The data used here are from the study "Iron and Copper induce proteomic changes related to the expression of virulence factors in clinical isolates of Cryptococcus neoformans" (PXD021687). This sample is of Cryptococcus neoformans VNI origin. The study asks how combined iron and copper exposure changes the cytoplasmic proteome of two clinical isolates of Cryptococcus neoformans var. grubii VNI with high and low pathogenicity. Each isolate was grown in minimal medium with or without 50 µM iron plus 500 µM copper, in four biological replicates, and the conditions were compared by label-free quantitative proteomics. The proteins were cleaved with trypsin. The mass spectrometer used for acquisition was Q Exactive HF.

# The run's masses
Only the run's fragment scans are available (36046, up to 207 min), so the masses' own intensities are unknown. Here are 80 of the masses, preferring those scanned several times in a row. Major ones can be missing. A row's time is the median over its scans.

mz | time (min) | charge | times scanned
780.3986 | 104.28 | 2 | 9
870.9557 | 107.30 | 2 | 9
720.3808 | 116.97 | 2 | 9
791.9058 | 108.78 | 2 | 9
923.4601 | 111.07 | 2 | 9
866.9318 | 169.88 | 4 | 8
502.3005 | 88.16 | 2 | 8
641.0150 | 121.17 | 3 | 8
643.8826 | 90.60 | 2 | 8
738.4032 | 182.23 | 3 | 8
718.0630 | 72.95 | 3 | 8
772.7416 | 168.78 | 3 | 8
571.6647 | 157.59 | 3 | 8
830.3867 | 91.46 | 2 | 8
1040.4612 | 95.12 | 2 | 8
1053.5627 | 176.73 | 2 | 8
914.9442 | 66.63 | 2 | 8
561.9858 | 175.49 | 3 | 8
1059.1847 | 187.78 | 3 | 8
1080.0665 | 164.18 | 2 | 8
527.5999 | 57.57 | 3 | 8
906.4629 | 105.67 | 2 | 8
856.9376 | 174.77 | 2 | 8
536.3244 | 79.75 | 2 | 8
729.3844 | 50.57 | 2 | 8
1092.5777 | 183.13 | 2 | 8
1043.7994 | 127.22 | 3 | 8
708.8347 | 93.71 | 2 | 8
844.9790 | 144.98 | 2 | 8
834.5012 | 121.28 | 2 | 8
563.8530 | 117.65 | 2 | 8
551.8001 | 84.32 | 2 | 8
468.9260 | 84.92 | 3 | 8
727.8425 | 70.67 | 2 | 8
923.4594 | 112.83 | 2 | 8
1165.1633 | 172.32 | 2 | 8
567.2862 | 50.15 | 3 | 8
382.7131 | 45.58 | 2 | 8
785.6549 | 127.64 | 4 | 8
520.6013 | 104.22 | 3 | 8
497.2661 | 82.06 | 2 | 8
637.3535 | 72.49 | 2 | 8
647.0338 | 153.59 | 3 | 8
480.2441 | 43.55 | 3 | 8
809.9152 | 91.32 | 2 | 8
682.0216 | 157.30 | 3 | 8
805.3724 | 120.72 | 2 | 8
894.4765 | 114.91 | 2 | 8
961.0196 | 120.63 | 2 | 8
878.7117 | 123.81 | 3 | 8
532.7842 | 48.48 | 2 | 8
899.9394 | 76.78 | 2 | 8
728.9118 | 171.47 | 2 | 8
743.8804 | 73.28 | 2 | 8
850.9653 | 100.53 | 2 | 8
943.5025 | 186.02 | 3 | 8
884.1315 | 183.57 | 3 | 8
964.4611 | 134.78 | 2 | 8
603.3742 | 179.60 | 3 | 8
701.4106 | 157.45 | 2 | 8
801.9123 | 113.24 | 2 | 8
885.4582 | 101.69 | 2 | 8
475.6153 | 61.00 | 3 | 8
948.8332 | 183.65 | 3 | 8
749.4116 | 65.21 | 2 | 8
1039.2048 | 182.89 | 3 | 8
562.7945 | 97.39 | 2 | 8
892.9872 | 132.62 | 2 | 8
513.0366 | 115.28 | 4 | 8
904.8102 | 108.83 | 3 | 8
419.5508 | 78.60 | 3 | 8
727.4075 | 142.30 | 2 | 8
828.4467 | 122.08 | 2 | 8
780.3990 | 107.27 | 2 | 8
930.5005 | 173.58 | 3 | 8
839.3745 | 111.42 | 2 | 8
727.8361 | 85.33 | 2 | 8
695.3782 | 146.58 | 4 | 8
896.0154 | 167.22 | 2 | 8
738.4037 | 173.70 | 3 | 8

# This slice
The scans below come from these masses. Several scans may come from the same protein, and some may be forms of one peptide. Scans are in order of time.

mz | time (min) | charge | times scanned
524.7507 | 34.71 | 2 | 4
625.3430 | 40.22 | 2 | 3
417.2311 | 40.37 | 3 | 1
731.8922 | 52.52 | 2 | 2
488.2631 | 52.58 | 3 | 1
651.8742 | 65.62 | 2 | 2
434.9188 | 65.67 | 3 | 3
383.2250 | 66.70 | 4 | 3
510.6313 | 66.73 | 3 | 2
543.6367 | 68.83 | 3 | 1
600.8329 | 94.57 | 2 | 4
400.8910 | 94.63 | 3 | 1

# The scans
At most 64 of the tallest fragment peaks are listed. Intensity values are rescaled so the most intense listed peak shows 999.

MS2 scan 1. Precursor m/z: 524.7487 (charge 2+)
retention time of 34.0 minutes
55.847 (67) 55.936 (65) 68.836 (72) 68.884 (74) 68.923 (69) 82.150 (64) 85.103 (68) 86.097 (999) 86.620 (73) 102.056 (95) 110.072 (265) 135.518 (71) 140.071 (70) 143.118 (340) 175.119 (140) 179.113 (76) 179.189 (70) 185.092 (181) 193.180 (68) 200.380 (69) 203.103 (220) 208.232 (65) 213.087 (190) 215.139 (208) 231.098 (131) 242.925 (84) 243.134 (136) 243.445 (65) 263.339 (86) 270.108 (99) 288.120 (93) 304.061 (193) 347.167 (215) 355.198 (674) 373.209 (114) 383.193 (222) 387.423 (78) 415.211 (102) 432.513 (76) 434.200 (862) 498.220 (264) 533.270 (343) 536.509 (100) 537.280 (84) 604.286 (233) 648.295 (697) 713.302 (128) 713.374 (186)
Fragment annotation: imm L/I (86.10) | a(1) (102.06) | y(1) (175.12) | a(2) (203.10) | b(2)-H2O (213.09) | b(2) (231.10) | b(3)-H2O (270.11) | b(3) (288.12) | y(3) (347.17) | b(4)-H2O (383.19) | y(4) (434.20) | b(5)-H2O (498.22) | y(5) (533.27) | y(6) (648.30)
Match: ETGIDVSGDR (0.99)

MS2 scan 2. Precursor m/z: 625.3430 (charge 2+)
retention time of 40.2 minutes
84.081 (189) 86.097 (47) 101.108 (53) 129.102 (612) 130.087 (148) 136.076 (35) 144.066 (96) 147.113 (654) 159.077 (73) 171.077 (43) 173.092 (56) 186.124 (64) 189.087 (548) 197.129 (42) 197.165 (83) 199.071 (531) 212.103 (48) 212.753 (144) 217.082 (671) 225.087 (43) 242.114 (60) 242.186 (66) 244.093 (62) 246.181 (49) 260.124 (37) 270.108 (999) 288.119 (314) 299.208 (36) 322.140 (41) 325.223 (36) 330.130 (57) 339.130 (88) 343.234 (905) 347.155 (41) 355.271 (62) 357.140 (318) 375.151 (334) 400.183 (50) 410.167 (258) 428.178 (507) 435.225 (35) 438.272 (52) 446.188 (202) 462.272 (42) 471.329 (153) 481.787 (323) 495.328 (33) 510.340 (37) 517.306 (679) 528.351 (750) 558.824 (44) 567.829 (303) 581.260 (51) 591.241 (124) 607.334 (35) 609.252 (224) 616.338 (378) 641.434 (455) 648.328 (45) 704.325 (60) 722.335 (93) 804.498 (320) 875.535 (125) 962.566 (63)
Fragment annotation: imm K-NH3 (84.08) | imm L/I (86.10) | imm K (101.11) | y(1)-H2O (129.10) | y(1)-NH3 (130.09) | imm Y (136.08) | y(1) (147.11) | int(AS) (159.08) | int(TA) (173.09) | int(GK) (186.12) | a(2) (189.09) | int(PV) (197.13) | b(2)-H2O (199.07) | b(2) (217.08) | y(2) (246.18) | a(3) (260.12) | b(3)-H2O (270.11) | b(3) (288.12) | int(LGK) (299.21) | int(SAY) (322.14) | y(3)-H2O (325.22) | y(3) (343.23) | a(4) (347.16) | b(4)-H2O (357.14) | b(4) (375.15) | b(5)-H2O (428.18) | int(SAYL) (435.23) | y(8) 2+ (438.27) | b(5) (446.19) | int(YLGK) (462.27) | y(4) (471.33) | y(9) 2+ (481.79) | y(10) 2+ (517.31) | y(5) (528.35) | y(11)-H2O 2+ (558.82) | y(11) 2+ (567.83) | a(6) (581.26) | b(6)-H2O (591.24) | b(6) (609.25) | parent-H2O 2+ (616.34) | y(6) (641.43) | b(7)-H2O (704.33) | b(7) (722.34) | y(7) (804.50) | y(8) (875.54) | y(9) (962.57)
Match: DTASAYLGKPVK (0.99)

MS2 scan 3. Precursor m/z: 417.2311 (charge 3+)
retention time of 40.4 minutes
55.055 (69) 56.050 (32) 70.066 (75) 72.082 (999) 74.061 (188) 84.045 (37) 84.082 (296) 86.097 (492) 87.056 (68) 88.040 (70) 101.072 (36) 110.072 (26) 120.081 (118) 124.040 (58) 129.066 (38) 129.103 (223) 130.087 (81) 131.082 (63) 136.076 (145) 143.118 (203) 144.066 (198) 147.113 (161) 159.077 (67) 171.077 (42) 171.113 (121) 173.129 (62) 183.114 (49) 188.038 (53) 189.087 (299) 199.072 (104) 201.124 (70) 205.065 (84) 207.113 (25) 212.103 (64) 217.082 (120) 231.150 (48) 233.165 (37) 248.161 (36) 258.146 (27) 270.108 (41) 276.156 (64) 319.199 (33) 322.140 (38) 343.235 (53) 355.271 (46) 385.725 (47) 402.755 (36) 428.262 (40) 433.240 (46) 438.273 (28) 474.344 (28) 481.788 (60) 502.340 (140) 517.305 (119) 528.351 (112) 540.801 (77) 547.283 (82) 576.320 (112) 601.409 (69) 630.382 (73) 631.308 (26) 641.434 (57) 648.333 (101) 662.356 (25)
The same neutral mass as scan 2, at another charge and at about the same time. Recurring here: scan 2's b(2), y(1), y(3), y(5), y(6), y(8) 2+, y(9) 2+ and y(10) 2+.
Fragment annotation: imm P (70.07) | imm V (72.08) | y(1) 2+ (74.06) | imm K-NH3 (84.08) | imm L/I (86.10) | a(1) (88.04) | y(1)-H2O (129.10) | y(1)-NH3 (130.09) | int(AS-CO) (131.08) | imm Y (136.08) | int(LG-CO) (143.12) | y(1) (147.11) | int(AS) (159.08) | int(LG) (171.11) | a(2) (189.09) | b(2)-H2O (199.07) | b(2) (217.08) | b(3)-H2O (270.11) | int(SAY) (322.14) | y(3) (343.24) | y(7) 2+ (402.76) | y(8) 2+ (438.27) | y(9) 2+ (481.79) | y(10) 2+ (517.31) | y(5) (528.35) | y(6) (641.43)
Match: DTASAYLGKPVK (0.99)

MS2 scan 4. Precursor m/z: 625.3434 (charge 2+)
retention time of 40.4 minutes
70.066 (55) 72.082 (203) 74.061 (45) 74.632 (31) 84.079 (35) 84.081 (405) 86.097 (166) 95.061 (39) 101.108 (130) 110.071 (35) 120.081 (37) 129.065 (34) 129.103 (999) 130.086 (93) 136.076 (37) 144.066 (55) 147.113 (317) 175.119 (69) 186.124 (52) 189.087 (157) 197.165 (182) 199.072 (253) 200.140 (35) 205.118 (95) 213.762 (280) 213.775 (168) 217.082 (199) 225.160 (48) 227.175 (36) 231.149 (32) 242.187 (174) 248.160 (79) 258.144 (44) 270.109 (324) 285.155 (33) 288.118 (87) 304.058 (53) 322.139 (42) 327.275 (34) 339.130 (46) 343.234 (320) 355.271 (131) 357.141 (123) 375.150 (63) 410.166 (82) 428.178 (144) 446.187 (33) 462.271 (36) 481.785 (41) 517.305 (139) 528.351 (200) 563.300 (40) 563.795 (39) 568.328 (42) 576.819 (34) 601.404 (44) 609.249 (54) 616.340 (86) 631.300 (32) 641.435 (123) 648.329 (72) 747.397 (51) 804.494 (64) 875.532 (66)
The same neutral mass as scan 3, in a different charge state and at about the same time. The peaks in common include that scan's b(2), y(1), y(3), y(5), y(6), y(9) 2+ and y(10) 2+.
Fragment annotation: imm P (70.07) | imm V (72.08) | imm T (74.06) | imm K-NH3 (84.08) | imm L/I (86.10) | imm K (101.11) | y(1)-H2O (129.10) | y(1)-NH3 (130.09) | imm Y (136.08) | y(1) (147.11) | int(GK) (186.12) | a(2) (189.09) | b(2)-H2O (199.07) | b(2) (217.08) | b(3)-H2O (270.11) | b(3) (288.12) | int(SAY) (322.14) | y(3) (343.23) | b(4)-H2O (357.14) | b(4) (375.15) | b(5)-H2O (428.18) | b(5) (446.19) | int(YLGK) (462.27) | y(9) 2+ (481.79) | y(10) 2+ (517.31) | y(5) (528.35) | b(6) (609.25) | parent-H2O 2+ (616.34) | y(6) (641.44) | y(7) (804.49) | y(8) (875.53)
Match: DTASAYLGKPVK (0.99)

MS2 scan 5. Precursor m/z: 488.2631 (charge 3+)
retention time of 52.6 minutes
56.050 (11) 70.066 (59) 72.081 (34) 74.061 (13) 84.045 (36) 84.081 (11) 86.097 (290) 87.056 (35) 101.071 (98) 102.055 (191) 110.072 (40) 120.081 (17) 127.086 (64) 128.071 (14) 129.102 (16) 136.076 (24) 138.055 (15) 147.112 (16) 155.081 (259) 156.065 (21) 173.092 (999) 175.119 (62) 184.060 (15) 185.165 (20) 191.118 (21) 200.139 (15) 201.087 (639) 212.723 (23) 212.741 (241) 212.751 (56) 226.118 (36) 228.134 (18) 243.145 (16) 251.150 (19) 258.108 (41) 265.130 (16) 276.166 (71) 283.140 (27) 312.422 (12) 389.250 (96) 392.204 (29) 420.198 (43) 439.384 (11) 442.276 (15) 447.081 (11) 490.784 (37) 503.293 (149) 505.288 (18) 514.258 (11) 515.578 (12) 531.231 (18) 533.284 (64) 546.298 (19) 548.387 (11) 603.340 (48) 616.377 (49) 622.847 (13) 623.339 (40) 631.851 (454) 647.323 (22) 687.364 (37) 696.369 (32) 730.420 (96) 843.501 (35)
Fragment annotation: imm P (70.07) | imm T (74.06) | imm E-H2O (84.05) | imm L/I (86.10) | imm N (87.06) | imm Q (101.07) | imm E (102.06) | imm H (110.07) | int(GP-CO) (127.09) | int(GP) (155.08) | a(2) (173.09) | y(1) (175.12) | int(IN-CO) (200.14) | b(2) (201.09) | int(PQ) (226.12) | int(IN) (228.13) | y(4)-H2O 2+ (243.15) | int(HI) (251.15) | b(3) (258.11) | y(2) (276.17) | int(GPQ) (283.14) | y(3) (389.25) | int(GPQH) (420.20) | y(8) 2+ (490.78) | y(4) (503.29) | y(9)-NH3 2+ (546.30) | y(10) 2+ (603.34) | y(5) (616.38) | y(11)-H2O 2+ (622.85) | y(11)-NH3 2+ (623.34) | y(11) 2+ (631.85) | y(12)-H2O 2+ (687.36) | y(12) 2+ (696.37) | y(6) (730.42) | y(7) (843.50)
Match: AEGPQHINLNLTR (0.99)

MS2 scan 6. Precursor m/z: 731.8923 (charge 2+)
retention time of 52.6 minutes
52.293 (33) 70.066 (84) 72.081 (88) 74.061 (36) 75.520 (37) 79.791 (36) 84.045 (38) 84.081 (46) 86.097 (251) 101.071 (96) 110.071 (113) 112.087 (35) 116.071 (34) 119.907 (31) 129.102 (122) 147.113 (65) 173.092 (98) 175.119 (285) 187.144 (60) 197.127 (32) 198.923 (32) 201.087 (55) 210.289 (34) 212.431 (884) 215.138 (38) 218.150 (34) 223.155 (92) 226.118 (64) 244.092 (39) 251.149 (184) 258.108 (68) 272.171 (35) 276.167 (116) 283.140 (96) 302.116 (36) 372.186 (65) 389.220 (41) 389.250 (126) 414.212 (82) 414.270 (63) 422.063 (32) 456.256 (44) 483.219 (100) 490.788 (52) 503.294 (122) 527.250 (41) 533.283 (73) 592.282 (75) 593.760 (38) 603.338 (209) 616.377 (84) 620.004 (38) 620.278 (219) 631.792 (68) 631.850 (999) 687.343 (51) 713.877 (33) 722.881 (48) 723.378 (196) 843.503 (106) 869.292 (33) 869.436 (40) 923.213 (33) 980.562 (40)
The same neutral mass as scan 5, at another charge and at about the same time. The peaks in common include that scan's y(2), y(3), y(4), y(5), y(7), y(8) 2+, y(10) 2+ and y(11) 2+.
Fragment annotation: imm P (70.07) | imm T (74.06) | imm E-H2O (84.05) | imm L/I (86.10) | imm Q (101.07) | imm H (110.07) | imm R-NH3 (112.09) | a(2) (173.09) | y(1) (175.12) | int(LT-CO) (187.14) | int(LT-H2O) (197.13) | b(2) (201.09) | int(LT) (215.14) | int(HI-CO) (223.16) | int(PQ) (226.12) | int(HI) (251.15) | b(3) (258.11) | y(2) (276.17) | int(GPQ) (283.14) | y(3) (389.25) | b(5) (483.22) | y(8) 2+ (490.79) | y(4) (503.29) | a(6) (592.28) | y(10) 2+ (603.34) | y(5) (616.38) | b(6) (620.28) | y(11) 2+ (631.85) | parent-H2O 2+ (722.88) | parent-NH3 2+ (723.38) | y(7) (843.50) | y(8) (980.56)
Match: AEGPQHINLNLTR (0.99)

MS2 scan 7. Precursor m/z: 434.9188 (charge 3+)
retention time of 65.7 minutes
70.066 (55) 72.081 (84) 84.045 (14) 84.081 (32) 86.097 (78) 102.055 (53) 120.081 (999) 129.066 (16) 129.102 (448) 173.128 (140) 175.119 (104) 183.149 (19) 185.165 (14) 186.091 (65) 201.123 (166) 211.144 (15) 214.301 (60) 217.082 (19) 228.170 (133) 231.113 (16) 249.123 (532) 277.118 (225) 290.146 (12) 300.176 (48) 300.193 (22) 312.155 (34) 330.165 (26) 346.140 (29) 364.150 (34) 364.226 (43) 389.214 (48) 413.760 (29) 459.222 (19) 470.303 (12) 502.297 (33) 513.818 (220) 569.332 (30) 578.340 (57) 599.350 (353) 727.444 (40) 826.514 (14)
Fragment annotation: imm P (70.07) | imm V (72.08) | imm E-H2O (84.05) | imm K-NH3 (84.08) | imm L/I (86.10) | imm E (102.06) | imm F (120.08) | int(SI-CO) (173.13) | y(1) (175.12) | int(PL-CO) (183.15) | int(SI) (201.12) | int(PL) (211.14) | int(ES) (217.08) | int(VK) (228.17) | a(2) (249.12) | b(2) (277.12) | y(2) (290.15) | y(5) 2+ (300.18) | int(SIV) (300.19) | int(ESI-H2O) (312.16) | int(ESI) (330.17) | b(3)-H2O (346.14) | b(3) (364.15) | y(6) 2+ (364.23) | y(3) (389.21) | y(7) 2+ (413.76) | b(4)-H2O (459.22) | y(8) 2+ (470.30) | y(4) (502.30) | y(9) 2+ (513.82) | y(10)-H2O 2+ (569.33) | y(10) 2+ (578.34) | y(5) (599.35) | y(6) (727.44) | y(7) (826.51)
Match: FESIVKPLVDR (0.99)

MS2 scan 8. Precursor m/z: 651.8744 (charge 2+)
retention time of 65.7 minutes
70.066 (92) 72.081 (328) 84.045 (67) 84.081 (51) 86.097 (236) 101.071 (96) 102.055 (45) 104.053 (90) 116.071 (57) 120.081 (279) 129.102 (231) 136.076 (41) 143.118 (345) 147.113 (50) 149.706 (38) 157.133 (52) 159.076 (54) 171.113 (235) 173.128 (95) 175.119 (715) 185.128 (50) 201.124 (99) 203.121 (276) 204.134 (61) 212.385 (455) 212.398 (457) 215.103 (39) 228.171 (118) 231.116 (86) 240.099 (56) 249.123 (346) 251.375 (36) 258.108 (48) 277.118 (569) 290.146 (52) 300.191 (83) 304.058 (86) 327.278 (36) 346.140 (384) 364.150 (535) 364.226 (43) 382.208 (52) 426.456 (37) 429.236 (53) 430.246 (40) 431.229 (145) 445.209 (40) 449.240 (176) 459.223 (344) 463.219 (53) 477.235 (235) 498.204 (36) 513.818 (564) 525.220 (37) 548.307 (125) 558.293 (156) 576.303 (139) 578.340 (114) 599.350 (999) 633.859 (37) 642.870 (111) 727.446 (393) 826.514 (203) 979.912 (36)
The same neutral mass as scan 7, in a different charge state and at about the same time. Shared peaks include that scan's y(1), y(2), y(5), y(6), y(6) 2+, y(7), y(9) 2+ and y(10) 2+.
Fragment annotation: imm P (70.07) | imm V (72.08) | imm E-H2O (84.05) | imm K-NH3 (84.08) | imm L/I (86.10) | imm E (102.06) | imm F (120.08) | int(SI-CO) (173.13) | y(1) (175.12) | int(SI) (201.12) | int(VD) (215.10) | int(VK) (228.17) | a(2) (249.12) | b(2) (277.12) | y(2) (290.15) | int(SIV) (300.19) | b(3)-H2O (346.14) | b(3) (364.15) | y(6) 2+ (364.23) | int(ESIV) (429.24) | a(4) (449.24) | b(4)-H2O (459.22) | b(4) (477.24) | y(9) 2+ (513.82) | a(5) (548.31) | b(5)-H2O (558.29) | b(5) (576.30) | y(10) 2+ (578.34) | y(5) (599.35) | parent-H2O 2+ (642.87) | y(6) (727.45) | y(7) (826.51)
Match: FESIVKPLVDR (0.99)

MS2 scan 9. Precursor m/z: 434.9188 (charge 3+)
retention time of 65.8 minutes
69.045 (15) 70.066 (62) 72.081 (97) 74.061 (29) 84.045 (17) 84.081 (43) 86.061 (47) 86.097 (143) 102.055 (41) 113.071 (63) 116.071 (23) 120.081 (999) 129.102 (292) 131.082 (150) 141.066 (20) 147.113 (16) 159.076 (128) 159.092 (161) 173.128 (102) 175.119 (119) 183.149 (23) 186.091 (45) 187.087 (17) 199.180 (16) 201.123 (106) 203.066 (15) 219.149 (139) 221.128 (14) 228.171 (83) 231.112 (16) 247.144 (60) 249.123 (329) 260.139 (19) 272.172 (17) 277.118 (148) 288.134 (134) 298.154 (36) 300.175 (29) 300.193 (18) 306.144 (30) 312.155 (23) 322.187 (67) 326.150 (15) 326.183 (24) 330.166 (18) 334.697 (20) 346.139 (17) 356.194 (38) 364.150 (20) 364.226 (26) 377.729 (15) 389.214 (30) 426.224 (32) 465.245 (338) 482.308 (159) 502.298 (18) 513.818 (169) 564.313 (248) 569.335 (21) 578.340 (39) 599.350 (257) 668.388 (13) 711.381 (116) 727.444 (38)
Same precursor as scan 7 and at about the same time. Shared peaks include scan 7's y(3), y(4), y(5), y(5) 2+, y(6), y(6) 2+, y(9) 2+ and y(10) 2+.
Fragment annotation: imm P (70.07) | imm V (72.08) | imm E-H2O (84.05) | imm K-NH3 (84.08) | imm L/I (86.10) | imm E (102.06) | imm F (120.08) | int(SI-CO) (173.13) | y(1) (175.12) | int(SI) (201.12) | int(VK) (228.17) | a(2) (249.12) | b(2) (277.12) | y(5) 2+ (300.18) | int(SIV) (300.19) | int(ESI-H2O) (312.16) | int(ESI) (330.17) | b(3)-H2O (346.14) | b(3) (364.15) | y(6) 2+ (364.23) | y(3) (389.21) | y(4) (502.30) | y(9) 2+ (513.82) | y(10)-H2O 2+ (569.34) | y(10) 2+ (578.34) | y(5) (599.35) | y(6) (727.44)
Match: FESIVKPLVDR (0.99)

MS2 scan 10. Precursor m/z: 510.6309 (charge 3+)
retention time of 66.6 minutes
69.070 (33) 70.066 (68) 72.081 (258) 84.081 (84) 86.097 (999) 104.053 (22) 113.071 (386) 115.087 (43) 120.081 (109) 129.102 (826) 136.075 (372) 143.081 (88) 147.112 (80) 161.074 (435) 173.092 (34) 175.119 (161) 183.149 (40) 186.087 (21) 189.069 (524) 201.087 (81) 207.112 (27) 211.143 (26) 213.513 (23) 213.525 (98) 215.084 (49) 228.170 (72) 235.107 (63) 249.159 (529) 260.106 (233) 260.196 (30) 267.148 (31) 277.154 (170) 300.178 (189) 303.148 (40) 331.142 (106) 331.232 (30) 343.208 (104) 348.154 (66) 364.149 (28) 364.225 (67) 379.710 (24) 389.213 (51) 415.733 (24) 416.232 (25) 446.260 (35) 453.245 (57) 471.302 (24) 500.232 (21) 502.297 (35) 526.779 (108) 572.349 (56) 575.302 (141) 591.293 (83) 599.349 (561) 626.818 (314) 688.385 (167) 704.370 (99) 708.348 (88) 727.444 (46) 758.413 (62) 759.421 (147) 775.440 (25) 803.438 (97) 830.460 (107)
Against scan 7, this peptide measures about 227.14 Da heavier. The peaks in common include that scan's y(1), y(3), y(4), y(5), y(5) 2+, y(6) and y(6) 2+. Moved by the same mass: scan 7's b(3) to 591.29 (b(5) here).
Fragment annotation: imm P (70.07) | imm V (72.08) | imm K-NH3 (84.08) | imm L/I (86.10) | imm F (120.08) | y(1) (175.12) | y(5) 2+ (300.18) | int(FES) (364.15) | y(6) 2+ (364.23) | y(3) (389.21) | y(4) (502.30) | b(5) (591.29) | y(5) (599.35) | b(6) (704.37) | y(6) (727.44) | a(7) (775.44) | b(7) (803.44)
Match: ARFESIVKPLVDR (0.99)
Looks chimeric with: IYAEFFGETKPAR (3+), giving b(2) (277.15) | y(3) (343.21) | y(4) (471.30) | y(5) (572.35) | y(7) (758.41)

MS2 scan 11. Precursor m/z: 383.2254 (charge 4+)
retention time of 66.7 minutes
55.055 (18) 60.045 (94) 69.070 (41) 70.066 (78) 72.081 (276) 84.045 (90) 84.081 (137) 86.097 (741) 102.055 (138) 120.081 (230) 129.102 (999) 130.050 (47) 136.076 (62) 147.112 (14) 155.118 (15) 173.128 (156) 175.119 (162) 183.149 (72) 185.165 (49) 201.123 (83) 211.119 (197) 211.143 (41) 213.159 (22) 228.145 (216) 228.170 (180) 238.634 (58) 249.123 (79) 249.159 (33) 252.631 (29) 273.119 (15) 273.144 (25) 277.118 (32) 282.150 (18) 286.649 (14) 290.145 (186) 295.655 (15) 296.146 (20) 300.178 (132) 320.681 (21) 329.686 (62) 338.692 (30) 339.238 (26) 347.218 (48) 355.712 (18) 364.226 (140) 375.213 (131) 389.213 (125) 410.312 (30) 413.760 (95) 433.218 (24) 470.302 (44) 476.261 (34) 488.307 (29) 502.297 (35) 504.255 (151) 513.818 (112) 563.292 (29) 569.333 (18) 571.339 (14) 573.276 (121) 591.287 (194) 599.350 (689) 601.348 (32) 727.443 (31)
Same neutral mass as scan 10, at another charge and at about the same time. The peaks in common include that scan's b(5), y(1), y(3), y(4), y(5), y(5) 2+, y(6) and y(6) 2+.
Fragment annotation: imm S (60.05) | imm P (70.07) | imm V (72.08) | imm E-H2O (84.05) | imm K-NH3 (84.08) | imm L/I (86.10) | imm E (102.06) | imm F (120.08) | int(SI-CO) (173.13) | y(1) (175.12) | int(PL-CO) (183.15) | int(IV-CO) (185.17) | int(SI) (201.12) | b(2)-NH3 (211.12) | int(PL) (211.14) | int(IV) (213.16) | b(2) (228.15) | int(VK) (228.17) | int(FE-CO) (249.12) | b(4) 2+ (252.63) | y(2)-NH3 (273.12) | int(FE) (277.12) | y(2) (290.15) | b(5) 2+ (296.15) | y(5) 2+ (300.18) | int(KPL) (339.24) | a(3) (347.22) | y(6)-NH3 2+ (355.71) | y(6) 2+ (364.23) | b(3) (375.21) | y(3) (389.21) | y(7) 2+ (413.76) | int(RFE) (433.22) | y(8) 2+ (470.30) | a(4) (476.26) | y(4) (502.30) | b(4) (504.26) | y(9) 2+ (513.82) | a(5) (563.29) | y(10)-H2O 2+ (569.33) | b(10) 2+ (571.34) | b(5)-H2O (573.28) | b(5) (591.29) | y(5) (599.35) | y(6) (727.44)
Match: ARFESIVKPLVDR (0.99)

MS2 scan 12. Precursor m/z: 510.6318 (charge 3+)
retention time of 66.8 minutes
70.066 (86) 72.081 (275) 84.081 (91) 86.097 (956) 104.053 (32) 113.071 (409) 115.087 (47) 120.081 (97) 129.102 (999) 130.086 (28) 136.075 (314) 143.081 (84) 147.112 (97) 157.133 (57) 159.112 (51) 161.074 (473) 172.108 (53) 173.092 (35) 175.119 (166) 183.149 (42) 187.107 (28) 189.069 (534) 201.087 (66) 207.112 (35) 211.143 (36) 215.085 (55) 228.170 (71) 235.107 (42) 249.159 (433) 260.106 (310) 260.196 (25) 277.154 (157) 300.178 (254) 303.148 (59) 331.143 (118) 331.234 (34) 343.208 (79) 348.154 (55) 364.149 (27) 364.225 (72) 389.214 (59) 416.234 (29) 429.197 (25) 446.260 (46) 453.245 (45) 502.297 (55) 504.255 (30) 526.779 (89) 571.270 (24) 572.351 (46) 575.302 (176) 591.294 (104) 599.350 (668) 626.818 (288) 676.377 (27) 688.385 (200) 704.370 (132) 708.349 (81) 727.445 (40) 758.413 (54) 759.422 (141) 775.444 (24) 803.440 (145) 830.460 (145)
The same neutral mass as scan 11, at another charge and at about the same time. Recurring here: scan 11's b(4), y(1), y(3), y(4), y(5), y(5) 2+, y(6) and y(6) 2+.
Fragment annotation: imm P (70.07) | imm V (72.08) | imm K-NH3 (84.08) | imm L/I (86.10) | imm F (120.08) | y(1) (175.12) | y(5) 2+ (300.18) | int(FES) (364.15) | y(6) 2+ (364.23) | y(3) (389.21) | y(4) (502.30) | b(4) (504.26) | y(5) (599.35) | a(6) (676.38) | b(6) (704.37) | y(6) (727.45) | a(7) (775.44) | b(7) (803.44)
Match: ARFESIVKPLVDR (0.99)

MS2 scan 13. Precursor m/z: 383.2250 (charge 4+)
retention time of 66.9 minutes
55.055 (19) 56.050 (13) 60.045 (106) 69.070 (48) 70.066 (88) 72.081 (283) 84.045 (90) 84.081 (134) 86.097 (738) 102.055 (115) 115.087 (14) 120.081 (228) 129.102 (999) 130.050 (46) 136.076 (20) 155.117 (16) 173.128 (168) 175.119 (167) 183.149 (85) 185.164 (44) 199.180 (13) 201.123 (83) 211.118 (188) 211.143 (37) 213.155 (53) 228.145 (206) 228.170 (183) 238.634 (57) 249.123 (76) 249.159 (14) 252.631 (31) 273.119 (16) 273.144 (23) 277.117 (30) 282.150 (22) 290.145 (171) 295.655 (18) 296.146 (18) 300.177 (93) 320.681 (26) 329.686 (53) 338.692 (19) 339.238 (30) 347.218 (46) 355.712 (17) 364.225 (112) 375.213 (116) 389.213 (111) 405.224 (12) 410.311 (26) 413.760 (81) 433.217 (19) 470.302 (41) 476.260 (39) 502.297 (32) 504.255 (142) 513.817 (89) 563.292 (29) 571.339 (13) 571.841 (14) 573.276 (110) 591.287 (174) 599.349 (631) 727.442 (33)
The same neutral mass as scan 10, in a different charge state and at about the same time. Shared peaks include scan 10's b(5), y(1), y(3), y(4), y(5), y(5) 2+, y(6) and y(6) 2+.
Fragment annotation: imm S (60.05) | imm P (70.07) | imm V (72.08) | imm E-H2O (84.05) | imm K-NH3 (84.08) | imm L/I (86.10) | imm E (102.06) | imm F (120.08) | int(SI-CO) (173.13) | y(1) (175.12) | int(PL-CO) (183.15) | int(SI) (201.12) | b(2)-NH3 (211.12) | int(PL) (211.14) | b(2) (228.15) | int(VK) (228.17) | int(FE-CO) (249.12) | b(4) 2+ (252.63) | y(2)-NH3 (273.12) | int(FE) (277.12) | y(2) (290.15) | b(5) 2+ (296.15) | y(5) 2+ (300.18) | int(KPL) (339.24) | a(3) (347.22) | y(6)-NH3 2+ (355.71) | y(6) 2+ (364.23) | b(3) (375.21) | y(3) (389.21) | y(7) 2+ (413.76) | int(RFE) (433.22) | y(8) 2+ (470.30) | a(4) (476.26) | y(4) (502.30) | b(4) (504.26) | y(9) 2+ (513.82) | a(5) (563.29) | b(10) 2+ (571.34) | b(10) 2+ isotope (571.84) | b(5)-H2O (573.28) | b(5) (591.29) | y(5) (599.35) | y(6) (727.44)
Match: ARFESIVKPLVDR (0.99)

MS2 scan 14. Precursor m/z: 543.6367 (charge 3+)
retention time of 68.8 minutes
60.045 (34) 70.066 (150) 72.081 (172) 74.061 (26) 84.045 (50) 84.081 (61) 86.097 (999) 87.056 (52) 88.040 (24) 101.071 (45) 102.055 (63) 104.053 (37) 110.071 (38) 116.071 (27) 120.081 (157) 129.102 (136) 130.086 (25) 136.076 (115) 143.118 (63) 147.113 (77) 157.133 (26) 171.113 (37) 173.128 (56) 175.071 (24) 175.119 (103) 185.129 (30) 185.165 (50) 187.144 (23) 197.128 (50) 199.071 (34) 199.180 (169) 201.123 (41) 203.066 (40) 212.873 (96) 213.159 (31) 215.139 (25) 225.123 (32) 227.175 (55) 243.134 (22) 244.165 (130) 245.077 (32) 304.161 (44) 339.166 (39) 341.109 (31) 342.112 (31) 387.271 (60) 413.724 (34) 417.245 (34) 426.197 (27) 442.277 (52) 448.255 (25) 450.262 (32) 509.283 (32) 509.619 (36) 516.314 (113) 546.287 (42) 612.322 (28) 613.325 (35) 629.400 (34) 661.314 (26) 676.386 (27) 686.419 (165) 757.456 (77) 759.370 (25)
Fragment annotation: imm S (60.05) | imm V (72.08) | imm T (74.06) | imm E-H2O (84.05) | imm K-NH3 (84.08) | imm L/I (86.10) | imm D (88.04) | a(1) (101.07) | imm E (102.06) | y(1) (175.12) | y(3) (387.27) | y(4) (516.31) | y(5) (629.40) | y(6) (686.42) | y(7) (757.46) | b(8) (759.37)
Match: QATKDAGSIAGLEVLR (0.90)

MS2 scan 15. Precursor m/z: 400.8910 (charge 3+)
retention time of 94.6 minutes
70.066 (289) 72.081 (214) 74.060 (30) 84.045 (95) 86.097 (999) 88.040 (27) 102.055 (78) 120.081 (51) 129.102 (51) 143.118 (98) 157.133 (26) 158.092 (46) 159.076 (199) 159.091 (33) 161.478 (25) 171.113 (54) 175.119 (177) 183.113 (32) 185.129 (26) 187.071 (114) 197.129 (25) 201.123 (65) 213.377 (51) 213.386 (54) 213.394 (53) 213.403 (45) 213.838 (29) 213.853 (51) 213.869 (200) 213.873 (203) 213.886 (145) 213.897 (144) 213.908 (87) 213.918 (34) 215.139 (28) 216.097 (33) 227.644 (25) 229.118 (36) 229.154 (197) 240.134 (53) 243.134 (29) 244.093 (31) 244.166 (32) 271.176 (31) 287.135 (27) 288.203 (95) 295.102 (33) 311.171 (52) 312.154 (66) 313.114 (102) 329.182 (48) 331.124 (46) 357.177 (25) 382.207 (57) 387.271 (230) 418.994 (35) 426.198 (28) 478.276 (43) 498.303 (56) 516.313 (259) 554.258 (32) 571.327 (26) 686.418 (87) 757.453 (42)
Relative to scan 14, the neutral mass is about 428.24 Da lighter. Shared peaks include scan 14's y(1), y(3), y(4), y(6) and y(7). Shifted by that mass: that scan's b(8) to 331.12 (b(4) here).
Fragment annotation: imm V (72.08) | imm E-H2O (84.05) | imm L/I (86.10) | a(1) (88.04) | imm E (102.06) | int(GL-CO) (143.12) | int(IA-CO) (157.13) | y(1)-NH3 (158.09) | a(2) (159.08) | int(GL) (171.11) | y(1) (175.12) | int(SI-H2O) (183.11) | int(IA) (185.13) | b(2) (187.07) | int(SI) (201.12) | int(LE-CO) (215.14) | a(3) (216.10) | int(EV) (229.12) | int(LE) (243.13) | b(3) (244.09) | y(2)-NH3 (271.18) | y(2) (288.20) | b(4)-H2O (313.11) | int(AGSI) (329.18) | b(4) (331.12) | y(3) (387.27) | b(5)-H2O (426.20) | y(4)-H2O (498.30) | y(4) (516.31) | b(7)-H2O (554.26) | y(6) (686.42) | y(7) (757.45)
Match: DAGSIAGLEVLR (0.99)

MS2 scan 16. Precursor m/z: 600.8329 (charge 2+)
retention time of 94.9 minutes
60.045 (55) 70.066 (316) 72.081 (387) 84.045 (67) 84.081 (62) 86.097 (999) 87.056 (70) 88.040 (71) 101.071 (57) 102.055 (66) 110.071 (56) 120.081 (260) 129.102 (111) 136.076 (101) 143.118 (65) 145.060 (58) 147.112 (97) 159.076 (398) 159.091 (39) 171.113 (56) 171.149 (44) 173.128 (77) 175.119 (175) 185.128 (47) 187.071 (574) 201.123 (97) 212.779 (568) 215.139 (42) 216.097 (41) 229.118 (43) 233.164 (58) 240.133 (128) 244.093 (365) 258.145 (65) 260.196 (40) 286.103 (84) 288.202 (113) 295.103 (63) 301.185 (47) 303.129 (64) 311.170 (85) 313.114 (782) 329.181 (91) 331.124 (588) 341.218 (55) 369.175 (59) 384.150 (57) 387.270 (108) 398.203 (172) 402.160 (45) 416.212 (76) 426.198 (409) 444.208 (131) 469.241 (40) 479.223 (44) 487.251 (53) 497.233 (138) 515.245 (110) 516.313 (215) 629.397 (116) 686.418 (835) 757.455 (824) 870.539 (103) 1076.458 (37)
The same neutral mass as scan 15, in a different charge state and at about the same time. Shared peaks include that scan's b(3), b(4), y(1), y(2), y(3), y(4), y(6) and y(7).
Fragment annotation: imm S (60.05) | imm V (72.08) | imm E-H2O (84.05) | imm L/I (86.10) | a(1) (88.04) | imm E (102.06) | int(GL-CO) (143.12) | int(GS) (145.06) | a(2) (159.08) | int(GL) (171.11) | int(SI-CO) (173.13) | y(1) (175.12) | int(IA) (185.13) | b(2) (187.07) | int(SI) (201.12) | a(3) (216.10) | int(EV) (229.12) | int(GSI-H2O) (240.13) | b(3) (244.09) | int(GSI) (258.15) | y(2) (288.20) | a(4) (303.13) | b(4)-H2O (313.11) | int(AGSI) (329.18) | b(4) (331.12) | y(3) (387.27) | a(5) (416.21) | b(5)-H2O (426.20) | b(5) (444.21) | a(6) (487.25) | b(6)-H2O (497.23) | b(6) (515.25) | y(4) (516.31) | y(5) (629.40) | y(6) (686.42) | y(7) (757.46) | y(8) (870.54)
Match: DAGSIAGLEVLR (0.99)

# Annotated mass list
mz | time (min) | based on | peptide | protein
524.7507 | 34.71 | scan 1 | ETGIDVSGDR | Iron-sulfur cluster biogenesis chaperone, mitochondrial (J9VPF5)
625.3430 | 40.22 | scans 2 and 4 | DTASAYLGKPVK | Iron-sulfur cluster biogenesis chaperone, mitochondrial (J9VPF5)
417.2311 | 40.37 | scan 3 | DTASAYLGKPVK | Iron-sulfur cluster biogenesis chaperone, mitochondrial (J9VPF5)
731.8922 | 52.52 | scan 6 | AEGPQHINLNLTR | Iron-sulfur cluster biogenesis chaperone, mitochondrial (J9VPF5)
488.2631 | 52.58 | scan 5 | AEGPQHINLNLTR | Iron-sulfur cluster biogenesis chaperone, mitochondrial (J9VPF5)
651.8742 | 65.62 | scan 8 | FESIVKPLVDR | Iron-sulfur cluster biogenesis chaperone, mitochondrial (J9VPF5)
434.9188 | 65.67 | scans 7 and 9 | FESIVKPLVDR | Iron-sulfur cluster biogenesis chaperone, mitochondrial (J9VPF5)
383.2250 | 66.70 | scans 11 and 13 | ARFESIVKPLVDR | Iron-sulfur cluster biogenesis chaperone, mitochondrial (J9VPF5)
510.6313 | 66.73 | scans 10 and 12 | ARFESIVKPLVDR | Iron-sulfur cluster biogenesis chaperone, mitochondrial (J9VPF5)
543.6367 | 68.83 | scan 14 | QATKDAGSIAGLEVLR | Iron-sulfur cluster biogenesis chaperone, mitochondrial (J9VPF5)
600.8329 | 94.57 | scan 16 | DAGSIAGLEVLR | Iron-sulfur cluster biogenesis chaperone, mitochondrial (J9VPF5)
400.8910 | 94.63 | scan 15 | DAGSIAGLEVLR | Iron-sulfur cluster biogenesis chaperone, mitochondrial (J9VPF5)

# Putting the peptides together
- Scans 1, 2, 3, 4, 5, 6, 7, 8, 9, 10, 11, 12, 13, 14, 15 and 16: 7 peptides of Iron-sulfur cluster biogenesis chaperone, mitochondrial (CNAG_05199, J9VPF5). These scans cover residues 163-174, 190-205, 280-289 and 323-348 of its 670 residues.